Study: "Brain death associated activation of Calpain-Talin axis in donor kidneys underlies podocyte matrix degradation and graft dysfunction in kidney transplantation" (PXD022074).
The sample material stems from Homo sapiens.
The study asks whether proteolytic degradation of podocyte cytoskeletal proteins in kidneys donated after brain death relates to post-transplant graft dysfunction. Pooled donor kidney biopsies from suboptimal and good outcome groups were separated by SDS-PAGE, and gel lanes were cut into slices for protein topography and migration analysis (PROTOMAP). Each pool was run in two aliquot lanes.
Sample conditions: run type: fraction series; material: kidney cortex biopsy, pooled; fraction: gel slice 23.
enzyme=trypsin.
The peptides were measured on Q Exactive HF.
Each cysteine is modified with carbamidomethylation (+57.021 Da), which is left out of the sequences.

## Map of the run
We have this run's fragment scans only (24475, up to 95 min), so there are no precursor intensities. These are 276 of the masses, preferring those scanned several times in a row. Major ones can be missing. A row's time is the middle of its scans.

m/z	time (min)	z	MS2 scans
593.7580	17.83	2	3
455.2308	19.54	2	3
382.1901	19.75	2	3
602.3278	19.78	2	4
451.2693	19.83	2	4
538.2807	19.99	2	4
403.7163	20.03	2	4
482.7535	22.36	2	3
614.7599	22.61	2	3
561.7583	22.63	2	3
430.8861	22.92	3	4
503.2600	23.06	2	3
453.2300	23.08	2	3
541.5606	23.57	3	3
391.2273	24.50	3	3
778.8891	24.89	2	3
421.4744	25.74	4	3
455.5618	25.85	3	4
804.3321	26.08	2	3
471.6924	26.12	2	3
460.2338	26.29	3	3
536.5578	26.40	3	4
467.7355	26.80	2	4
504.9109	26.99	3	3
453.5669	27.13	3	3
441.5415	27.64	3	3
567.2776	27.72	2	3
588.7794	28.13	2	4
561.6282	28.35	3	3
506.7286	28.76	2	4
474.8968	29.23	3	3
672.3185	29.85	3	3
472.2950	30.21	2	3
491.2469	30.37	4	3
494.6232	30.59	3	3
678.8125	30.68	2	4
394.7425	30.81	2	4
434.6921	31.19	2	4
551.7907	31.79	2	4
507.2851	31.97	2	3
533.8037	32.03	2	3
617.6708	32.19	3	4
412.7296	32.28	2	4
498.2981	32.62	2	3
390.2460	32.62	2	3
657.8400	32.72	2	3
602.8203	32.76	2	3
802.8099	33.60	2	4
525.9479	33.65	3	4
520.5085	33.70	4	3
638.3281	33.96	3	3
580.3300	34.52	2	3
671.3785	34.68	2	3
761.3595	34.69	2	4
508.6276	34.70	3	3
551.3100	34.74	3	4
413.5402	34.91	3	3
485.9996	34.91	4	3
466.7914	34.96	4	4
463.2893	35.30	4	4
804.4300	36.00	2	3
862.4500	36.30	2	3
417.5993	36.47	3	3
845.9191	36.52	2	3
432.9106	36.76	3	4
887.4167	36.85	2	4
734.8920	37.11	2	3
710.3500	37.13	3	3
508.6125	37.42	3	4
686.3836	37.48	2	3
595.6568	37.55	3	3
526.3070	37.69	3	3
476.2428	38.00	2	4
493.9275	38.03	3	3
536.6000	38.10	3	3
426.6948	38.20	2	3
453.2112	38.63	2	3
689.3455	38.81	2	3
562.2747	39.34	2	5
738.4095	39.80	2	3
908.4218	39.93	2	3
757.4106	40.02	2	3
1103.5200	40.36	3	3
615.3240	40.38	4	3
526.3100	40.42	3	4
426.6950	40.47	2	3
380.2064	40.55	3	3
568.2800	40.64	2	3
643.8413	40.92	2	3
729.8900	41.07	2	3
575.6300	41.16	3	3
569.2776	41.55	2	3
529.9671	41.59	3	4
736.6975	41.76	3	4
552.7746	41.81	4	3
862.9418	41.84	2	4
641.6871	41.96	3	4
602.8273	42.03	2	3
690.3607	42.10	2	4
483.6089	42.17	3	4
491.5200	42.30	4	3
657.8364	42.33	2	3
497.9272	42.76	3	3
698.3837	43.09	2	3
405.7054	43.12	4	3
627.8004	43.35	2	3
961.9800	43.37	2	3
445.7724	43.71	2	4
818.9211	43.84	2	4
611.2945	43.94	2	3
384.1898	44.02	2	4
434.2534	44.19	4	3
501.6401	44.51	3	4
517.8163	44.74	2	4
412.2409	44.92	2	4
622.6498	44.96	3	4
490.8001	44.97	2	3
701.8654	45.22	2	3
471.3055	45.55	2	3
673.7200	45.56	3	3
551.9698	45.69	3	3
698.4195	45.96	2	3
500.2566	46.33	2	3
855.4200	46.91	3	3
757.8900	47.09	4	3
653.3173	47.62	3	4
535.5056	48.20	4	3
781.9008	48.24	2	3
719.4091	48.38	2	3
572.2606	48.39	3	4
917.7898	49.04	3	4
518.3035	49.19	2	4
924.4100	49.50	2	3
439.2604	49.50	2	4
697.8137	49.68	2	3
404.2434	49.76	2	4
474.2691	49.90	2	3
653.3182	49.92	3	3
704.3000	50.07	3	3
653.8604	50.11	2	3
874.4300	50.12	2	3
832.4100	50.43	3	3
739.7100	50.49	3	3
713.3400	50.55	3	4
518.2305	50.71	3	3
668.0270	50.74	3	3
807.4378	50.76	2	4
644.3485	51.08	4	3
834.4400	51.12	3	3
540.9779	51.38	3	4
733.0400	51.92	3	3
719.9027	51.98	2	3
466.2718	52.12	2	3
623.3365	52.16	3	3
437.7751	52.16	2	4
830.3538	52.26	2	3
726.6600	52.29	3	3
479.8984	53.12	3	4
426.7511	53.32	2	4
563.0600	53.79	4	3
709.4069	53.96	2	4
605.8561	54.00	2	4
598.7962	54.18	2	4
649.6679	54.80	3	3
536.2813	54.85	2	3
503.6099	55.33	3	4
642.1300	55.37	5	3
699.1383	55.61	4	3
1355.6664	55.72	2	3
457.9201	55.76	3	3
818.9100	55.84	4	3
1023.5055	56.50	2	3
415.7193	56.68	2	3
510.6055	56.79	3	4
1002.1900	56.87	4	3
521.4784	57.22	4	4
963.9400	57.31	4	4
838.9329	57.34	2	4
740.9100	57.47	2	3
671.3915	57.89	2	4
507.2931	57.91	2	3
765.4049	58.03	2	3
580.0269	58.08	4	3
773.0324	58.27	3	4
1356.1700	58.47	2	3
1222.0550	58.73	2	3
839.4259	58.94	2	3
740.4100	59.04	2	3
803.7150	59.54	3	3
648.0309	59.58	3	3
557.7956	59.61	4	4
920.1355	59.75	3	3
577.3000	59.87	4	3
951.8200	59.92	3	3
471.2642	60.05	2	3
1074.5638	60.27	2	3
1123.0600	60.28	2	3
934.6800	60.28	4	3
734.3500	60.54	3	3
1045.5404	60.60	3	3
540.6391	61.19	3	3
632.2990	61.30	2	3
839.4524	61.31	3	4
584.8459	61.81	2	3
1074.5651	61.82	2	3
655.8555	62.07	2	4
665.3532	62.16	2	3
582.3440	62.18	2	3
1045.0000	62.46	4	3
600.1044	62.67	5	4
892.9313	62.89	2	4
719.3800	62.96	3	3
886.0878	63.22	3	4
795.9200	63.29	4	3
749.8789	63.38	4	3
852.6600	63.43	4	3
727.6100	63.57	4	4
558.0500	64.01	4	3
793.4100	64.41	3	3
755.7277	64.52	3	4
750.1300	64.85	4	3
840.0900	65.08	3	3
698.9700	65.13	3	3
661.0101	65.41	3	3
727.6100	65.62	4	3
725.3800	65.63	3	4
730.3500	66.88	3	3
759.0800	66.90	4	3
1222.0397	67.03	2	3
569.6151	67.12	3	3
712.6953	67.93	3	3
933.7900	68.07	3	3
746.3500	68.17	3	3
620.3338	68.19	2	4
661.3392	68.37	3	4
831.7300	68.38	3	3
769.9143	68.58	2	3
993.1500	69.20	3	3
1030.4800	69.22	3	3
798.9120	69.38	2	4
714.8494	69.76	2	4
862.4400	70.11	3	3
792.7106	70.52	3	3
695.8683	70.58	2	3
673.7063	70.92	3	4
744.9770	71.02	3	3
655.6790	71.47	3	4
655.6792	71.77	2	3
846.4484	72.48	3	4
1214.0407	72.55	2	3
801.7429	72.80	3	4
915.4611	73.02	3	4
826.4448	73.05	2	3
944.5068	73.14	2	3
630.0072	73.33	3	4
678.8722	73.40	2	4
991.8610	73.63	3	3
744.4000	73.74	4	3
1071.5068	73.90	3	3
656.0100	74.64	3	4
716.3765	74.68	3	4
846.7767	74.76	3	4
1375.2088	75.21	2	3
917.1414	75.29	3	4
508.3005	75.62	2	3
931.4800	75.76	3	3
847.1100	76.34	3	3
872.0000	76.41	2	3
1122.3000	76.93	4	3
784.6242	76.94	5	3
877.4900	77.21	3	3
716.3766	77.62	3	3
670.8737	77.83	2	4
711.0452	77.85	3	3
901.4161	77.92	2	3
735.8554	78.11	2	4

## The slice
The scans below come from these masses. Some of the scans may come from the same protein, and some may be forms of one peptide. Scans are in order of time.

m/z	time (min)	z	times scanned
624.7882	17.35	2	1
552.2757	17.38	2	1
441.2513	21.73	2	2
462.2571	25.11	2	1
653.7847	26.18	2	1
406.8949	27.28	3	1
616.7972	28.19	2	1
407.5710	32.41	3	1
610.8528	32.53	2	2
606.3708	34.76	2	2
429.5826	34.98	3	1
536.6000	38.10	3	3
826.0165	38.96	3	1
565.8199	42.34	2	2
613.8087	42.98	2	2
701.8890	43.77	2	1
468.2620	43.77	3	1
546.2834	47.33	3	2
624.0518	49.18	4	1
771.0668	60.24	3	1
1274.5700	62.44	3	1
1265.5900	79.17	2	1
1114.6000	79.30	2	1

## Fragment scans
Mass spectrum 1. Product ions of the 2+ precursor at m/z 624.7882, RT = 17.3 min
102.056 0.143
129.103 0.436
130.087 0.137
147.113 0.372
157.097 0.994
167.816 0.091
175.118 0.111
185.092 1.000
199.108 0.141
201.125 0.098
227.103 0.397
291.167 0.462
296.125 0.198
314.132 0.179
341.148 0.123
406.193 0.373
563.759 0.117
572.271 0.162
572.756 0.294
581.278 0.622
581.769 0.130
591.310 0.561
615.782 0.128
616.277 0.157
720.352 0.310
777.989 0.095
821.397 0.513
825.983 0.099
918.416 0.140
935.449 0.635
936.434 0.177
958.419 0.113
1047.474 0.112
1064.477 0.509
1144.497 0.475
Annotation: imm E = 102.056, y1-H2O = 129.103, y1-NH3 = 130.087, y1 = 147.113, a2 = 157.097, b2 = 185.092, internal PE-CO = 199.108, internal PE = 227.103, y3 = 291.167, b3-H2O = 296.125, b3 = 314.132, internal PEN = 341.148, y4 = 406.193, y11-H2O(2+) = 572.271, y11-NH3(2+) = 572.756, y11(2+) = 581.278, y6 = 591.310, parent-H2O(2+) = 615.782, parent-NH3(2+) = 616.277, y7 = 720.352, y8 = 821.397, y9-NH3 = 918.416, y9 = 935.449, b9 = 958.419, y10-NH3 = 1047.474, y10 = 1064.477, y11-NH3 = 1144.497
Peptide matches:
- SPENTEGKDGSK: high

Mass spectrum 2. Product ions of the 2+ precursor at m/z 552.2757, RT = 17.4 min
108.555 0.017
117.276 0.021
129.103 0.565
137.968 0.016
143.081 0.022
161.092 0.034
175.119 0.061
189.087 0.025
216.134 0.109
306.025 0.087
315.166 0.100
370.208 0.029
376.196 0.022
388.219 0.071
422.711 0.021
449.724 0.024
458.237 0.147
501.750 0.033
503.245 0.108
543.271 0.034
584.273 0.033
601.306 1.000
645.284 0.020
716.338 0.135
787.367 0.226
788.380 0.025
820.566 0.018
Annotation: a2 = 161.092, y1 = 175.119, b2 = 189.087, internal SK = 216.134, internal KAD = 315.166, b4-H2O = 370.208, y4 = 376.196, b4 = 388.219, y9-NH3(2+) = 449.724, y9(2+) = 458.237, y10(2+) = 501.750, b5 = 503.245, parent-H2O(2+) = 543.271, y6-NH3 = 584.273, y6 = 601.306, y7 = 716.338, y8 = 787.367
Peptide matches:
- TSKADPQGSGR: high

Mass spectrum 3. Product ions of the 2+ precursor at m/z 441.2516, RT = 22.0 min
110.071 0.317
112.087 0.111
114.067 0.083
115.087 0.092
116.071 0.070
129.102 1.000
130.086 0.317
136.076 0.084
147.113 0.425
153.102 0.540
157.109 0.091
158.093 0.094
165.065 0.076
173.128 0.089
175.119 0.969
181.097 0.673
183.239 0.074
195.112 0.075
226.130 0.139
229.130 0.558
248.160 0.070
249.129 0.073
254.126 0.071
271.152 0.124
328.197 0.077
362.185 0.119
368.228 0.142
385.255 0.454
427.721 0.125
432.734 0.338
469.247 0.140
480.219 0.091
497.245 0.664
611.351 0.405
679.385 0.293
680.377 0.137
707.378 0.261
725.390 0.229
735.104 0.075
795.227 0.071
Annotation: imm R-NH3 = 112.087, y1-H2O = 157.109, y1-NH3 = 158.093, y1 = 175.119, b4(2+) = 249.129, b2-NH3 = 254.126, b2 = 271.152, y3-NH3 = 368.228, y3 = 385.255, parent-NH3(2+) = 432.734, b4-NH3 = 480.219, b4 = 497.245, y5 = 611.351, a6 = 679.385, b6 = 707.378, y6 = 725.390
Peptide matches:
- RNPEPLR: fairly high

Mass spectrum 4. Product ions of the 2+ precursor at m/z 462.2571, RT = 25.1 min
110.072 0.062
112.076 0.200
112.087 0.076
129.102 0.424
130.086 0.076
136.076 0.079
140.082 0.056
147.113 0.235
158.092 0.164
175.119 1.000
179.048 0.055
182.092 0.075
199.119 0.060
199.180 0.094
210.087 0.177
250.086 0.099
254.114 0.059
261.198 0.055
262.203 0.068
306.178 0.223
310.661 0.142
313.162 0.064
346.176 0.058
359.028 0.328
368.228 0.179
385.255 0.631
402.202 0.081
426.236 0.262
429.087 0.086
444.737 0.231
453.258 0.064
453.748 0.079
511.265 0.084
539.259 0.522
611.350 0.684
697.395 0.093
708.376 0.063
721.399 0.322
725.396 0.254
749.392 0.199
Compared with scan 3, this peptide measures about 42.01 Da heavier. Shared peaks include scan 3's y1, y3, y5 and y6. Moved by the same mass: scan 3's b2 to 313.162, b4 to 539.259, b6 to 749.392.
Annotation: imm R-NH3 = 112.087, y1-NH3 = 158.092, y1 = 175.119, b1 = 199.119, y5(2+) = 306.178, b2 = 313.162, y3-NH3 = 368.228, y3 = 385.255, parent-NH3(2+) = 453.748, a4 = 511.265, b4 = 539.259, y5 = 611.350, a6 = 721.399, y6 = 725.396, b6 = 749.392
Peptide matches:
- [+42.0106]-RNPEPLR: fairly high

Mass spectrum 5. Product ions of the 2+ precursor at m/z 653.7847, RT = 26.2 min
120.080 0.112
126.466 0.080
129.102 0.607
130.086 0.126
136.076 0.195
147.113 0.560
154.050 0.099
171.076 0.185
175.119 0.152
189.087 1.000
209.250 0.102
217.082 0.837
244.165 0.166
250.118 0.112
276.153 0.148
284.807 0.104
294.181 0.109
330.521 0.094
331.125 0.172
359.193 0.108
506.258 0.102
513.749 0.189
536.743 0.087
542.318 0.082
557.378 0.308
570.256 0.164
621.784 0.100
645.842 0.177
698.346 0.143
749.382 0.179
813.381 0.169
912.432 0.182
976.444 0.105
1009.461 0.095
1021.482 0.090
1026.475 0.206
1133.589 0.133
Annotation: imm F = 120.080, y1-H2O = 129.102, y1-NH3 = 130.086, imm Y = 136.076, y1 = 147.113, a2 = 189.087, b2 = 217.082, y2 = 276.153, b3 = 331.125, y3-CH4SO = 359.193, y4-CH4SO = 506.258, y8-H2O(2+) = 536.743, y4 = 570.256, parent-CH4SO(2+) = 621.784, y6-CH4SO = 749.382, y6 = 813.381, y7 = 976.444
Peptide matches:
- SENYDKFM[+15.9949]EK: high

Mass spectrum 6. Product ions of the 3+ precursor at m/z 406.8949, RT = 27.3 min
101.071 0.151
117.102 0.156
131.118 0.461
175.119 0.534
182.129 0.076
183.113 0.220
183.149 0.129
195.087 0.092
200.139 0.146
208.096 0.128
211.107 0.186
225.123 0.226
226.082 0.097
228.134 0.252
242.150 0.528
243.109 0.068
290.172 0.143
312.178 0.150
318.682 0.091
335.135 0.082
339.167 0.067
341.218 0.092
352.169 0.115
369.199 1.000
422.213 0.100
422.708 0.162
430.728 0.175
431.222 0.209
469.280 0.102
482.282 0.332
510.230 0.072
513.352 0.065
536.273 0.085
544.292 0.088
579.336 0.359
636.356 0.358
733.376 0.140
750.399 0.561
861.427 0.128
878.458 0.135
Annotation: imm Q = 101.071, y1 = 175.119, internal GH = 195.087, internal QV-CO = 200.139, b2-NH3 = 225.123, internal QV = 228.134, b2 = 242.150, internal QN = 243.109, y5(2+) = 290.172, y2 = 312.178, y6(2+) = 318.682, b3 = 341.218, y3-NH3 = 352.169, y3 = 369.199, y8-NH3(2+) = 431.222, b4 = 469.280, y4 = 482.282, y5 = 579.336, y6 = 636.356, y7-NH3 = 733.376, y7 = 750.399, y8-NH3 = 861.427, y8 = 878.458
Peptide matches:
- LQVQNGPIGHR: high

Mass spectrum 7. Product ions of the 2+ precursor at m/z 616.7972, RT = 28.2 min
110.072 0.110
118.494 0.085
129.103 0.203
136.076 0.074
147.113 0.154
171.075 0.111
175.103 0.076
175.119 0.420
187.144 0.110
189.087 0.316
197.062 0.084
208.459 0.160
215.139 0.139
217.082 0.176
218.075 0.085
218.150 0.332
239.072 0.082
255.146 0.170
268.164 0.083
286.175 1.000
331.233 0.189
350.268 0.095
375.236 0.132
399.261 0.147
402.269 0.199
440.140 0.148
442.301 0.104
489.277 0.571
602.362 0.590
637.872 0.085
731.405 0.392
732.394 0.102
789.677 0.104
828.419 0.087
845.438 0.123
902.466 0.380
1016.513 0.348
Annotation: y1 = 175.119, a2 = 189.087, b2 = 217.082, y3 = 375.236, y4 = 489.277, y5 = 602.362, y6 = 731.405, y7-NH3 = 828.419, y7 = 845.438, y8 = 902.466, y9 = 1016.513
Peptide matches:
- TDNGNELNTVR: high

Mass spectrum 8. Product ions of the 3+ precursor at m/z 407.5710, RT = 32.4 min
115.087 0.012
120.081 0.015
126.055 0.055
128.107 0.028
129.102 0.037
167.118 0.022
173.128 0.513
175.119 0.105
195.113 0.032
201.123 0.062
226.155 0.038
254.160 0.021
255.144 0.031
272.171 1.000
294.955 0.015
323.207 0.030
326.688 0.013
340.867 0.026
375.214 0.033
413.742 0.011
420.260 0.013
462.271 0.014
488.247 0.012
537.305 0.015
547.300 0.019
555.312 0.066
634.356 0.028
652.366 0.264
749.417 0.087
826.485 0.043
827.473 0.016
Annotation: internal PP-CO = 167.118, a2 = 173.128, y1 = 175.119, internal PP = 195.113, b2 = 201.123, internal PK = 226.155, y2-H2O = 254.160, y2-NH3 = 255.144, y2 = 272.171, internal PPK = 323.207, y9(3+) = 340.867, y7(2+) = 413.742, internal PPPK = 420.260, y8(2+) = 462.271, y4 = 488.247, internal PKLTD = 555.312, internal PPKLTD = 652.366, y7 = 826.485
Peptide matches:
- SLPPPKLTDPR: high

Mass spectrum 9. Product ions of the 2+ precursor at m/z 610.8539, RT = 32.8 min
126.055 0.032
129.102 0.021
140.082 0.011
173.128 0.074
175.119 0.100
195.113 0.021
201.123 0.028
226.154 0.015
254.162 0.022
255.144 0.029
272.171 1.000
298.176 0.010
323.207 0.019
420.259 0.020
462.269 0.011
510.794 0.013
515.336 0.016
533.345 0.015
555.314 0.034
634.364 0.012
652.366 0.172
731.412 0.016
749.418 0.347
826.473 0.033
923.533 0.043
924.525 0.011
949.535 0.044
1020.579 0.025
Same neutral mass as scan 8, at another charge and at about the same time. Recurring here: scan 8's b2, y1, y2, y7 and y8(2+).
Annotation: a2 = 173.128, y1 = 175.119, internal PP = 195.113, b2 = 201.123, internal PK = 226.154, y2-H2O = 254.162, y2-NH3 = 255.144, y2 = 272.171, b3 = 298.176, internal PPK = 323.207, internal PPPK = 420.259, y8(2+) = 462.269, y9(2+) = 510.794, internal PPPKL = 533.345, internal PKLTD = 555.314, internal PPKLTD = 652.366, y7 = 826.473, y8 = 923.533, b9 = 949.535, y9 = 1020.579
Peptide matches:
- SLPPPKLTDPR: high

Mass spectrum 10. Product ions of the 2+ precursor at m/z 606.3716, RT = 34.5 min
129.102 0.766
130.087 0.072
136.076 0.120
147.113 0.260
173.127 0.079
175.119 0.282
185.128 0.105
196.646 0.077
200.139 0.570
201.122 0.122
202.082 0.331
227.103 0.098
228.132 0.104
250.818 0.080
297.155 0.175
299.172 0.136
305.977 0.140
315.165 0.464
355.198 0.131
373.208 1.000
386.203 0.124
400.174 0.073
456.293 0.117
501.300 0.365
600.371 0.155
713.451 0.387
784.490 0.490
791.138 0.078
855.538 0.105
Annotation: y1-H2O = 129.102, y1-NH3 = 130.087, y1 = 147.113, a2 = 173.127, internal LA = 185.128, internal NL-CO = 200.139, b2 = 201.122, internal SN = 202.082, internal PE = 227.103, internal NL = 228.132, b3-H2O = 297.155, internal NLA = 299.172, b3 = 315.165, y3-H2O = 355.198, y3 = 373.208, internal SNLA = 386.203, y4 = 501.300, y5 = 600.371, y6 = 713.451, y7 = 784.490
Peptide matches:
- LSNLALVKPEK: high

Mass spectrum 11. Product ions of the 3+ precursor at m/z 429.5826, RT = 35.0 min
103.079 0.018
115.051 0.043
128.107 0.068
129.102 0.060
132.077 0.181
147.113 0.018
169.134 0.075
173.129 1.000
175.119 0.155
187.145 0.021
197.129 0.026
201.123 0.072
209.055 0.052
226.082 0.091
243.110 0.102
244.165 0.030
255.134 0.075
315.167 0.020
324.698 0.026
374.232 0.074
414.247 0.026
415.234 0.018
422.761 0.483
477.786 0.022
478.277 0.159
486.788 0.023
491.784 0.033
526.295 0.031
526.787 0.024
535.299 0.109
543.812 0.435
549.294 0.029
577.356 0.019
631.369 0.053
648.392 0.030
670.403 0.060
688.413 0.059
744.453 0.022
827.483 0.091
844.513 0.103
Annotation: internal PV-CO = 169.134, a2 = 173.129, y1 = 175.119, internal PV = 197.129, b2 = 201.123, internal NQ = 243.110, b3 = 315.167, y5(2+) = 324.698, y6(2+) = 374.232, y7-NH3(2+) = 414.247, internal PVAF = 415.234, y7(2+) = 422.761, y8-NH3(2+) = 478.277, y8(2+) = 486.788, y9-NH3(2+) = 535.299, y9(2+) = 543.812, y4 = 577.356, y5-NH3 = 631.369, y5 = 648.392, internal PVAFVR = 670.403, y7-NH3 = 827.483, y7 = 844.513
Peptide matches:
- SINQPVAFVRR: high

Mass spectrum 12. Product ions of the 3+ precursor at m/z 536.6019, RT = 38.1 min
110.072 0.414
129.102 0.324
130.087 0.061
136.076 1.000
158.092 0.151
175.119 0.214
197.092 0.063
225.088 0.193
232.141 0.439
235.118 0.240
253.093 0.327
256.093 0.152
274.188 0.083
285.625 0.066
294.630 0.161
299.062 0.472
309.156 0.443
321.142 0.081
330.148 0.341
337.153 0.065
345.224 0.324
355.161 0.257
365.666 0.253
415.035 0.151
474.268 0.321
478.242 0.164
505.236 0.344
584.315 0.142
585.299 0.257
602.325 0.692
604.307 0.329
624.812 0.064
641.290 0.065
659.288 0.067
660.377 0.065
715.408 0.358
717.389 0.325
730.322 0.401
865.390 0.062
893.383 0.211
Annotation: imm H = 110.072, imm Y = 136.076, y1-NH3 = 158.092, y1 = 175.119, y2 = 232.141, internal HP = 235.118, b2 = 253.093, b5-H2O(2+) = 285.625, b5(2+) = 294.630, b6-H2O(2+) = 321.142, b6(2+) = 330.148, y3 = 345.224, b7(2+) = 365.666, y4 = 474.268, internal PHTAA = 478.242, y5-H2O = 584.315, y5-NH3 = 585.299, y5 = 602.325, b6 = 659.288, y6 = 715.408, b7 = 730.322, a8 = 865.390, b8 = 893.383
Peptide matches:
- DHPHTAAYLQELGR: high

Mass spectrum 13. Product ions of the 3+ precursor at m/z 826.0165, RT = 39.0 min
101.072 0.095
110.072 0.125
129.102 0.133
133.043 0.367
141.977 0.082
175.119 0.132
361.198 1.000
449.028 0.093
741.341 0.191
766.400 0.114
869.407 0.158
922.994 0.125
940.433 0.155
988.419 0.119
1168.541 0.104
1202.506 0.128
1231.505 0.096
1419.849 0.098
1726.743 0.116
Annotation: imm Q = 101.072, imm H = 110.072, imm C(cam) = 133.043, y1 = 175.119, y2 = 361.198, y5 = 741.341, y6 = 869.407, y7 = 940.433, b10 = 988.419, y9 = 1231.505
Peptide matches:
- SGCAASHFAVQECMAQHQDWR: fairly high

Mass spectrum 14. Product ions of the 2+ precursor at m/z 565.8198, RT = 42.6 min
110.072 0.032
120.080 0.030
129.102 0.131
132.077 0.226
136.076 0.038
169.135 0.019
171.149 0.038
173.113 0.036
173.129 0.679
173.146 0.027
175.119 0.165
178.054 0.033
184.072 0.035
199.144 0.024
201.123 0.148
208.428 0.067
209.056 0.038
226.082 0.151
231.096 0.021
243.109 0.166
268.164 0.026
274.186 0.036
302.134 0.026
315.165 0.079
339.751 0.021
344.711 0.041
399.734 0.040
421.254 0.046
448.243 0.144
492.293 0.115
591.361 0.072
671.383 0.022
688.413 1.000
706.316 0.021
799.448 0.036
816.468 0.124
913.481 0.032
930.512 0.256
Relative to scan 11, this peptide measures about 156.10 Da lighter. The peaks in common include scan 11's b2, b3 and y1. Shifted by that mass, divided by the ion's charge: that scan's y4 to 421.254 (y3 here), y5 to 492.293 (y4 here), y7 to 688.413 (y6 here), y7(2+) to 344.711 (y6(2+) here).
Annotation: imm F = 120.080, a2 = 173.129, y1 = 175.119, b2 = 201.123, internal NQ = 243.109, internal PVA = 268.164, y2 = 274.186, b3 = 315.165, y6(2+) = 344.711, y3 = 421.254, y4 = 492.293, y5 = 591.361, y6-NH3 = 671.383, y6 = 688.413, y7-NH3 = 799.448, y7 = 816.468, y8-NH3 = 913.481, y8 = 930.512
Peptide matches:
- SINQPVAFVR: high

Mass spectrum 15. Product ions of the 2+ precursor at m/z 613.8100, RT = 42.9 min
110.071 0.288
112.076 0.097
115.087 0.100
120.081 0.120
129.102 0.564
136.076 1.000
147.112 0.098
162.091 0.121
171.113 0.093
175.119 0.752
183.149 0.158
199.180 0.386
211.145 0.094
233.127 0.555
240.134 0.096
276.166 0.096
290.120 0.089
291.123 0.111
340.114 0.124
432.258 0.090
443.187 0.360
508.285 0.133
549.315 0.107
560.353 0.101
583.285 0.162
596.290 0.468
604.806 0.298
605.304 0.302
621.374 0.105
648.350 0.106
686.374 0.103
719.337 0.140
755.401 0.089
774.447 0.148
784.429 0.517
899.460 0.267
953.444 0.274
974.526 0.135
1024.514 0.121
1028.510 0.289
Annotation: imm Y = 136.076, internal AV = 171.113, y1 = 175.119, b3 = 443.187, y4 = 508.285, parent-H2O(2+) = 604.806, parent-NH3(2+) = 605.304, y5 = 621.374, b5 = 719.337, y6 = 784.429, y7 = 899.460, b7 = 953.444, y8 = 1028.510
Peptide matches:
- [+42.0106]-REDYLYAVR: fairly high

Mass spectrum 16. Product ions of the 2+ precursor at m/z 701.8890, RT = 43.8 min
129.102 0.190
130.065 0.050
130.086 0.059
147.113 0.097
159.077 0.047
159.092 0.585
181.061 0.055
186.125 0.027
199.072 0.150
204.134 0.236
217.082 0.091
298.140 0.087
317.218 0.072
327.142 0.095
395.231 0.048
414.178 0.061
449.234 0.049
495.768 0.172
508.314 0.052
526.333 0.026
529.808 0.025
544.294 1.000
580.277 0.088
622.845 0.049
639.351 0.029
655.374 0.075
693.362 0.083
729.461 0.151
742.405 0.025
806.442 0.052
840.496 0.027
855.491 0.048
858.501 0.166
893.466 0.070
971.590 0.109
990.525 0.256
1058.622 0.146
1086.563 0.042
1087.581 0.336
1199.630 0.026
Annotation: y1-H2O = 129.102, y1-NH3 = 130.086, y1 = 147.113, b2 = 159.077, imm W = 159.092, y2-H2O = 186.125, y2 = 204.134, y3 = 317.218, b3-H2O = 327.142, b4-H2O = 414.178, y10(2+) = 529.808, y7 = 729.461, y8-H2O = 840.496, y8 = 858.501, y9 = 971.590, y10 = 1058.622, b10 = 1086.563, b11 = 1199.630
Peptide matches:
- GTWSLEGNKLIGK: high
Probably co-isolated: ESVPPSIIMSSQK (2+, m/z 701.87): b2 = 217.082, y4 = 449.234, y5 = 580.277, y6 = 693.362, y7 = 806.442, y9 = 990.525, y10 = 1087.581

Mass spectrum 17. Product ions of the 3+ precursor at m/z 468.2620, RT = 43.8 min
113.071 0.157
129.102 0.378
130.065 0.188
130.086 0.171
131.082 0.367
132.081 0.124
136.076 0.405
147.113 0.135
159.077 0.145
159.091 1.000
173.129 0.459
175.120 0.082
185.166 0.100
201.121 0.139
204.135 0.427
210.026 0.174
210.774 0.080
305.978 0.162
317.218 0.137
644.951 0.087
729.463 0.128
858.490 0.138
The same neutral mass as scan 16, in a different charge state and at about the same time. Recurring here: scan 16's b2, y1, y2, y3 and y7.
Annotation: y1-H2O = 129.102, y1-NH3 = 130.086, a2 = 131.082, y1 = 147.113, b2 = 159.077, imm W = 159.091, y2 = 204.135, y3 = 317.218, y7 = 729.463
Peptide matches:
- GTWSLEGNKLIGK: high

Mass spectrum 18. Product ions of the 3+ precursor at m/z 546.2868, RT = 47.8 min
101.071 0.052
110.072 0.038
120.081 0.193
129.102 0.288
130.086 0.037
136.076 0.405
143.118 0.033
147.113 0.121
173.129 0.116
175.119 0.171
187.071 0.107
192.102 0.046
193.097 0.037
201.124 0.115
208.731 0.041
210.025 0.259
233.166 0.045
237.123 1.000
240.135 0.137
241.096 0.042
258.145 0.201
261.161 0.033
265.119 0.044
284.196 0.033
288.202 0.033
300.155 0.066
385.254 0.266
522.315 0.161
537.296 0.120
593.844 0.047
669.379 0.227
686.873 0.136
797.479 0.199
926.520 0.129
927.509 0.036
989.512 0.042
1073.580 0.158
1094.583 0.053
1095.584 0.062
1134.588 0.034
Annotation: imm H = 110.072, imm F = 120.081, imm Y = 136.076, y1 = 175.119, internal GE = 187.071, internal IF-CO = 233.166, a2 = 237.123, internal EK-H2O = 240.135, internal EK = 258.145, internal IF = 261.161, b2 = 265.119, y2 = 288.202, internal GEI = 300.155, y3 = 385.254, y4 = 522.315, y8(2+) = 537.296, y9(2+) = 593.844, y5 = 669.379, y11(2+) = 686.873, y6 = 797.479, y7 = 926.520, y8 = 1073.580
Peptide matches:
- TYGEIFEKFHPIR: high

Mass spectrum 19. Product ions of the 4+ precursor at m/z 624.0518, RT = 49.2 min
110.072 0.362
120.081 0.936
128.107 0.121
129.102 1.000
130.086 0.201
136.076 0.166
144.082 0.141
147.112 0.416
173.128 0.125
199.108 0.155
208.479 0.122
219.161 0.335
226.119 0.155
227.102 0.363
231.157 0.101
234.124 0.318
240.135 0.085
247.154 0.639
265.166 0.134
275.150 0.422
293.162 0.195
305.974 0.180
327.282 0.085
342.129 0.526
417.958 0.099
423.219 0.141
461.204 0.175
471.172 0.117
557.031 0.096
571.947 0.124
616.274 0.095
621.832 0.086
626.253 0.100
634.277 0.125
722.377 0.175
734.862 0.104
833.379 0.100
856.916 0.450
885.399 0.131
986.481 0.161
Annotation: imm H = 110.072, imm F = 120.081, a1 = 128.107, y1-H2O = 129.102, y1-NH3 = 130.086, imm Y = 136.076, y1 = 147.112, internal PE-CO = 199.108, internal PE = 227.102, a2 = 265.166, b2-H2O = 275.150, b2 = 293.162, internal PED = 342.129, y3 = 423.219, internal PEED = 471.172, b5-H2O = 616.274, y10(2+) = 621.832, b10(2+) = 626.253, b5 = 634.277, y6 = 722.377, y12-H2O(2+) = 734.862, y14(2+) = 856.916, y8 = 986.481
Peptide matches:
- [+42.0106]-LHPEDFPEEDKKTYGEIFEK: low

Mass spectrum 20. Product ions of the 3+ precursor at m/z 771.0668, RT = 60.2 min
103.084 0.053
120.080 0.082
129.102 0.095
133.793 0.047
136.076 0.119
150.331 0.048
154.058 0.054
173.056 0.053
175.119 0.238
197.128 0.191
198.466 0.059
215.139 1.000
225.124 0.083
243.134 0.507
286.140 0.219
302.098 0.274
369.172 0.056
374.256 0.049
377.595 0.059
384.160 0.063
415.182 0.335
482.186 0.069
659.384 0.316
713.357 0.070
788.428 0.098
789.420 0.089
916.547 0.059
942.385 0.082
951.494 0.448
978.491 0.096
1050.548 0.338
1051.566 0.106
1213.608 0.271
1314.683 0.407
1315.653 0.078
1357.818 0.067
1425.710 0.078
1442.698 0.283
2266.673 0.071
Annotation: imm Y = 136.076, internal GD = 173.056, y1 = 175.119, a2 = 215.139, b2-H2O = 225.124, b2 = 243.134, internal IGD = 286.140, internal GDE = 302.098, y3 = 374.256, internal IGDE = 415.182, y6 = 659.384, y12-NH3(2+) = 713.357, y7 = 788.428, y8 = 951.494, y17(2+) = 978.491, y9 = 1050.548, y10 = 1213.608, y11 = 1314.683, y12-NH3 = 1425.710
Peptide matches:
- EIIGDELVQTYVYEGVEAKR: high

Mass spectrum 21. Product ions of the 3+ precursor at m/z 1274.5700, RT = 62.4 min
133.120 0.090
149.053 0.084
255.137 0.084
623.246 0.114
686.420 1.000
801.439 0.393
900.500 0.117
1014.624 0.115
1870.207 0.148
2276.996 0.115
Annotation: y6 = 686.420, y7 = 801.439, y8 = 900.500
Peptide matches:
- GLEDEQKM[+15.9949]LTESGDPEEEEEEEEELVDPLTTVR at M+1: low

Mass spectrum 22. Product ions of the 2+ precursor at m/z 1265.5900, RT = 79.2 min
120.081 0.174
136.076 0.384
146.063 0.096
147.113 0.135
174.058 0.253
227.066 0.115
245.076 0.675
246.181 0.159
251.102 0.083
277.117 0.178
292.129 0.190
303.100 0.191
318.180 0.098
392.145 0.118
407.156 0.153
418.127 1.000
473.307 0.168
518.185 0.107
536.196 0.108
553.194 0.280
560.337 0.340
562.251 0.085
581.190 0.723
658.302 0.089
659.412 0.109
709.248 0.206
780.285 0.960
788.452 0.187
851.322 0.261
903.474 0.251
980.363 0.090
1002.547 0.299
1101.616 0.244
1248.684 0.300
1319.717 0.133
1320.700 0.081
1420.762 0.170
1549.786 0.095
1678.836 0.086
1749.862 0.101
Annotation: imm F = 120.081, imm Y = 136.076, y1 = 147.113, y2 = 246.181, internal AFV = 318.180, internal DYQ = 407.156, y4 = 473.307, internal EDYQ = 536.196, y5 = 560.337, y6 = 659.412, y7 = 788.452, y8 = 903.474, y9 = 1002.547, y10 = 1101.616, y11 = 1248.684, y12 = 1319.717, y13 = 1420.762, y14 = 1549.786, y15 = 1678.836, y16 = 1749.862
Peptide matches:
- [+43.0058]-MEDYQAAEETAFVVDEVSNIVK: very low

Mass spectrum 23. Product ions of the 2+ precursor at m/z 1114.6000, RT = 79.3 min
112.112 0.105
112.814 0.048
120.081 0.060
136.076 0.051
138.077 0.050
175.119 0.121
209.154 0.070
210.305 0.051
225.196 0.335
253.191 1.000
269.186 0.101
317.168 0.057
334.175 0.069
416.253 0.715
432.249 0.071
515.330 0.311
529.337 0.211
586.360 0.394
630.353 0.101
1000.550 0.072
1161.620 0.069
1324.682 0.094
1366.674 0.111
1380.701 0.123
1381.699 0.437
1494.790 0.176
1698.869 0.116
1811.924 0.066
Annotation: imm F = 120.081, y1 = 175.119, y4 = 529.337, y5 = 586.360, b16 = 1494.790, b18 = 1698.869, b19 = 1811.924
Peptide matches:
- SAAAPTVTSVRGTSAHFGIQLR at M+1: low

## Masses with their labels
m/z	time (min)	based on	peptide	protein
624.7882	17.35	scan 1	SPENTEGKDGSK	HMGN3
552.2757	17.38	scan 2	TSKADPQGSGR	GATC
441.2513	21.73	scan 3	RNPEPLR	NDUFC2 (or a close relative)
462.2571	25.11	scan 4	[+42.0106]-RNPEPLR	NDUFC2 (or a close relative)
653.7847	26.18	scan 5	SENYDKFM[+15.9949]EK	FABP2
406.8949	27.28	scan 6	LQVQNGPIGHR	SYNJ2BP
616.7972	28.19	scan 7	TDNGNELNTVR	FABP2
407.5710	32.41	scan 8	SLPPPKLTDPR	NDUFC2 (or a close relative)
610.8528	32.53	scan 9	SLPPPKLTDPR	NDUFC2 (or a close relative)
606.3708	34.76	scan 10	LSNLALVKPEK	PDCD5
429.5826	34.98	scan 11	SINQPVAFVRR	SLIRP
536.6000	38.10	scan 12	DHPHTAAYLQELGR	PTRHD1
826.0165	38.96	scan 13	SGCAASHFAVQECMAQHQDWR	COA4
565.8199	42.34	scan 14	SINQPVAFVR	SLIRP
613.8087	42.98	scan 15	[+42.0106]-REDYLYAVR	NDUFC2 (or a close relative)
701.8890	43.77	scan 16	GTWSLEGNKLIGK	FABP2
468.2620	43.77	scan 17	GTWSLEGNKLIGK	FABP2
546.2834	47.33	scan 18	TYGEIFEKFHPIR	NDUFC2
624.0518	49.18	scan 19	[+42.0106]-LHPEDFPEEDKKTYGEIFEK (only a guess)	NDUFC2, if the peptide is right
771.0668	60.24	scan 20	EIIGDELVQTYVYEGVEAKR	FABP2
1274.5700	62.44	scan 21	GLEDEQKM[+15.9949]LTESGDPEEEEEEEEELVDPLTTVR at M+1 (uncertain)	UQCRH (or a close relative), if the peptide is right
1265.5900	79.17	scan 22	[+43.0058]-MEDYQAAEETAFVVDEVSNIVK (only a guess)	DYNLT1, if the peptide is right
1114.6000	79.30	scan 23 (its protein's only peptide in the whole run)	SAAAPTVTSVRGTSAHFGIQLR at M+1 (uncertain)	DISC1, if the peptide is right (rests on one peptide)

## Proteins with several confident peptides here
- Scans 3, 4, 8, 9, 15 and 18: 4 peptides of NADH dehydrogenase [ubiquinone] 1 subunit C2 (NDUFC2, O95298). These scans cover residues 5-11, 19-29, 77-85 and 107-119 of its 119 residues. 3 of the peptides could also come from a close relative. Scan 19 may belong here too.
- Scans 5, 7, 16, 17 and 20: 4 peptides of Fatty acid-binding protein, intestinal (FABP2, P12104). These scans cover residues 12-21, 81-93 and 97-127 of its 132 residues.
- Scans 11 and 14: 2 peptides of SRA stem-loop-interacting RNA-binding protein, mitochondrial (SLIRP, Q9GZT3). These scans cover residues 15-25 of its 109 residues.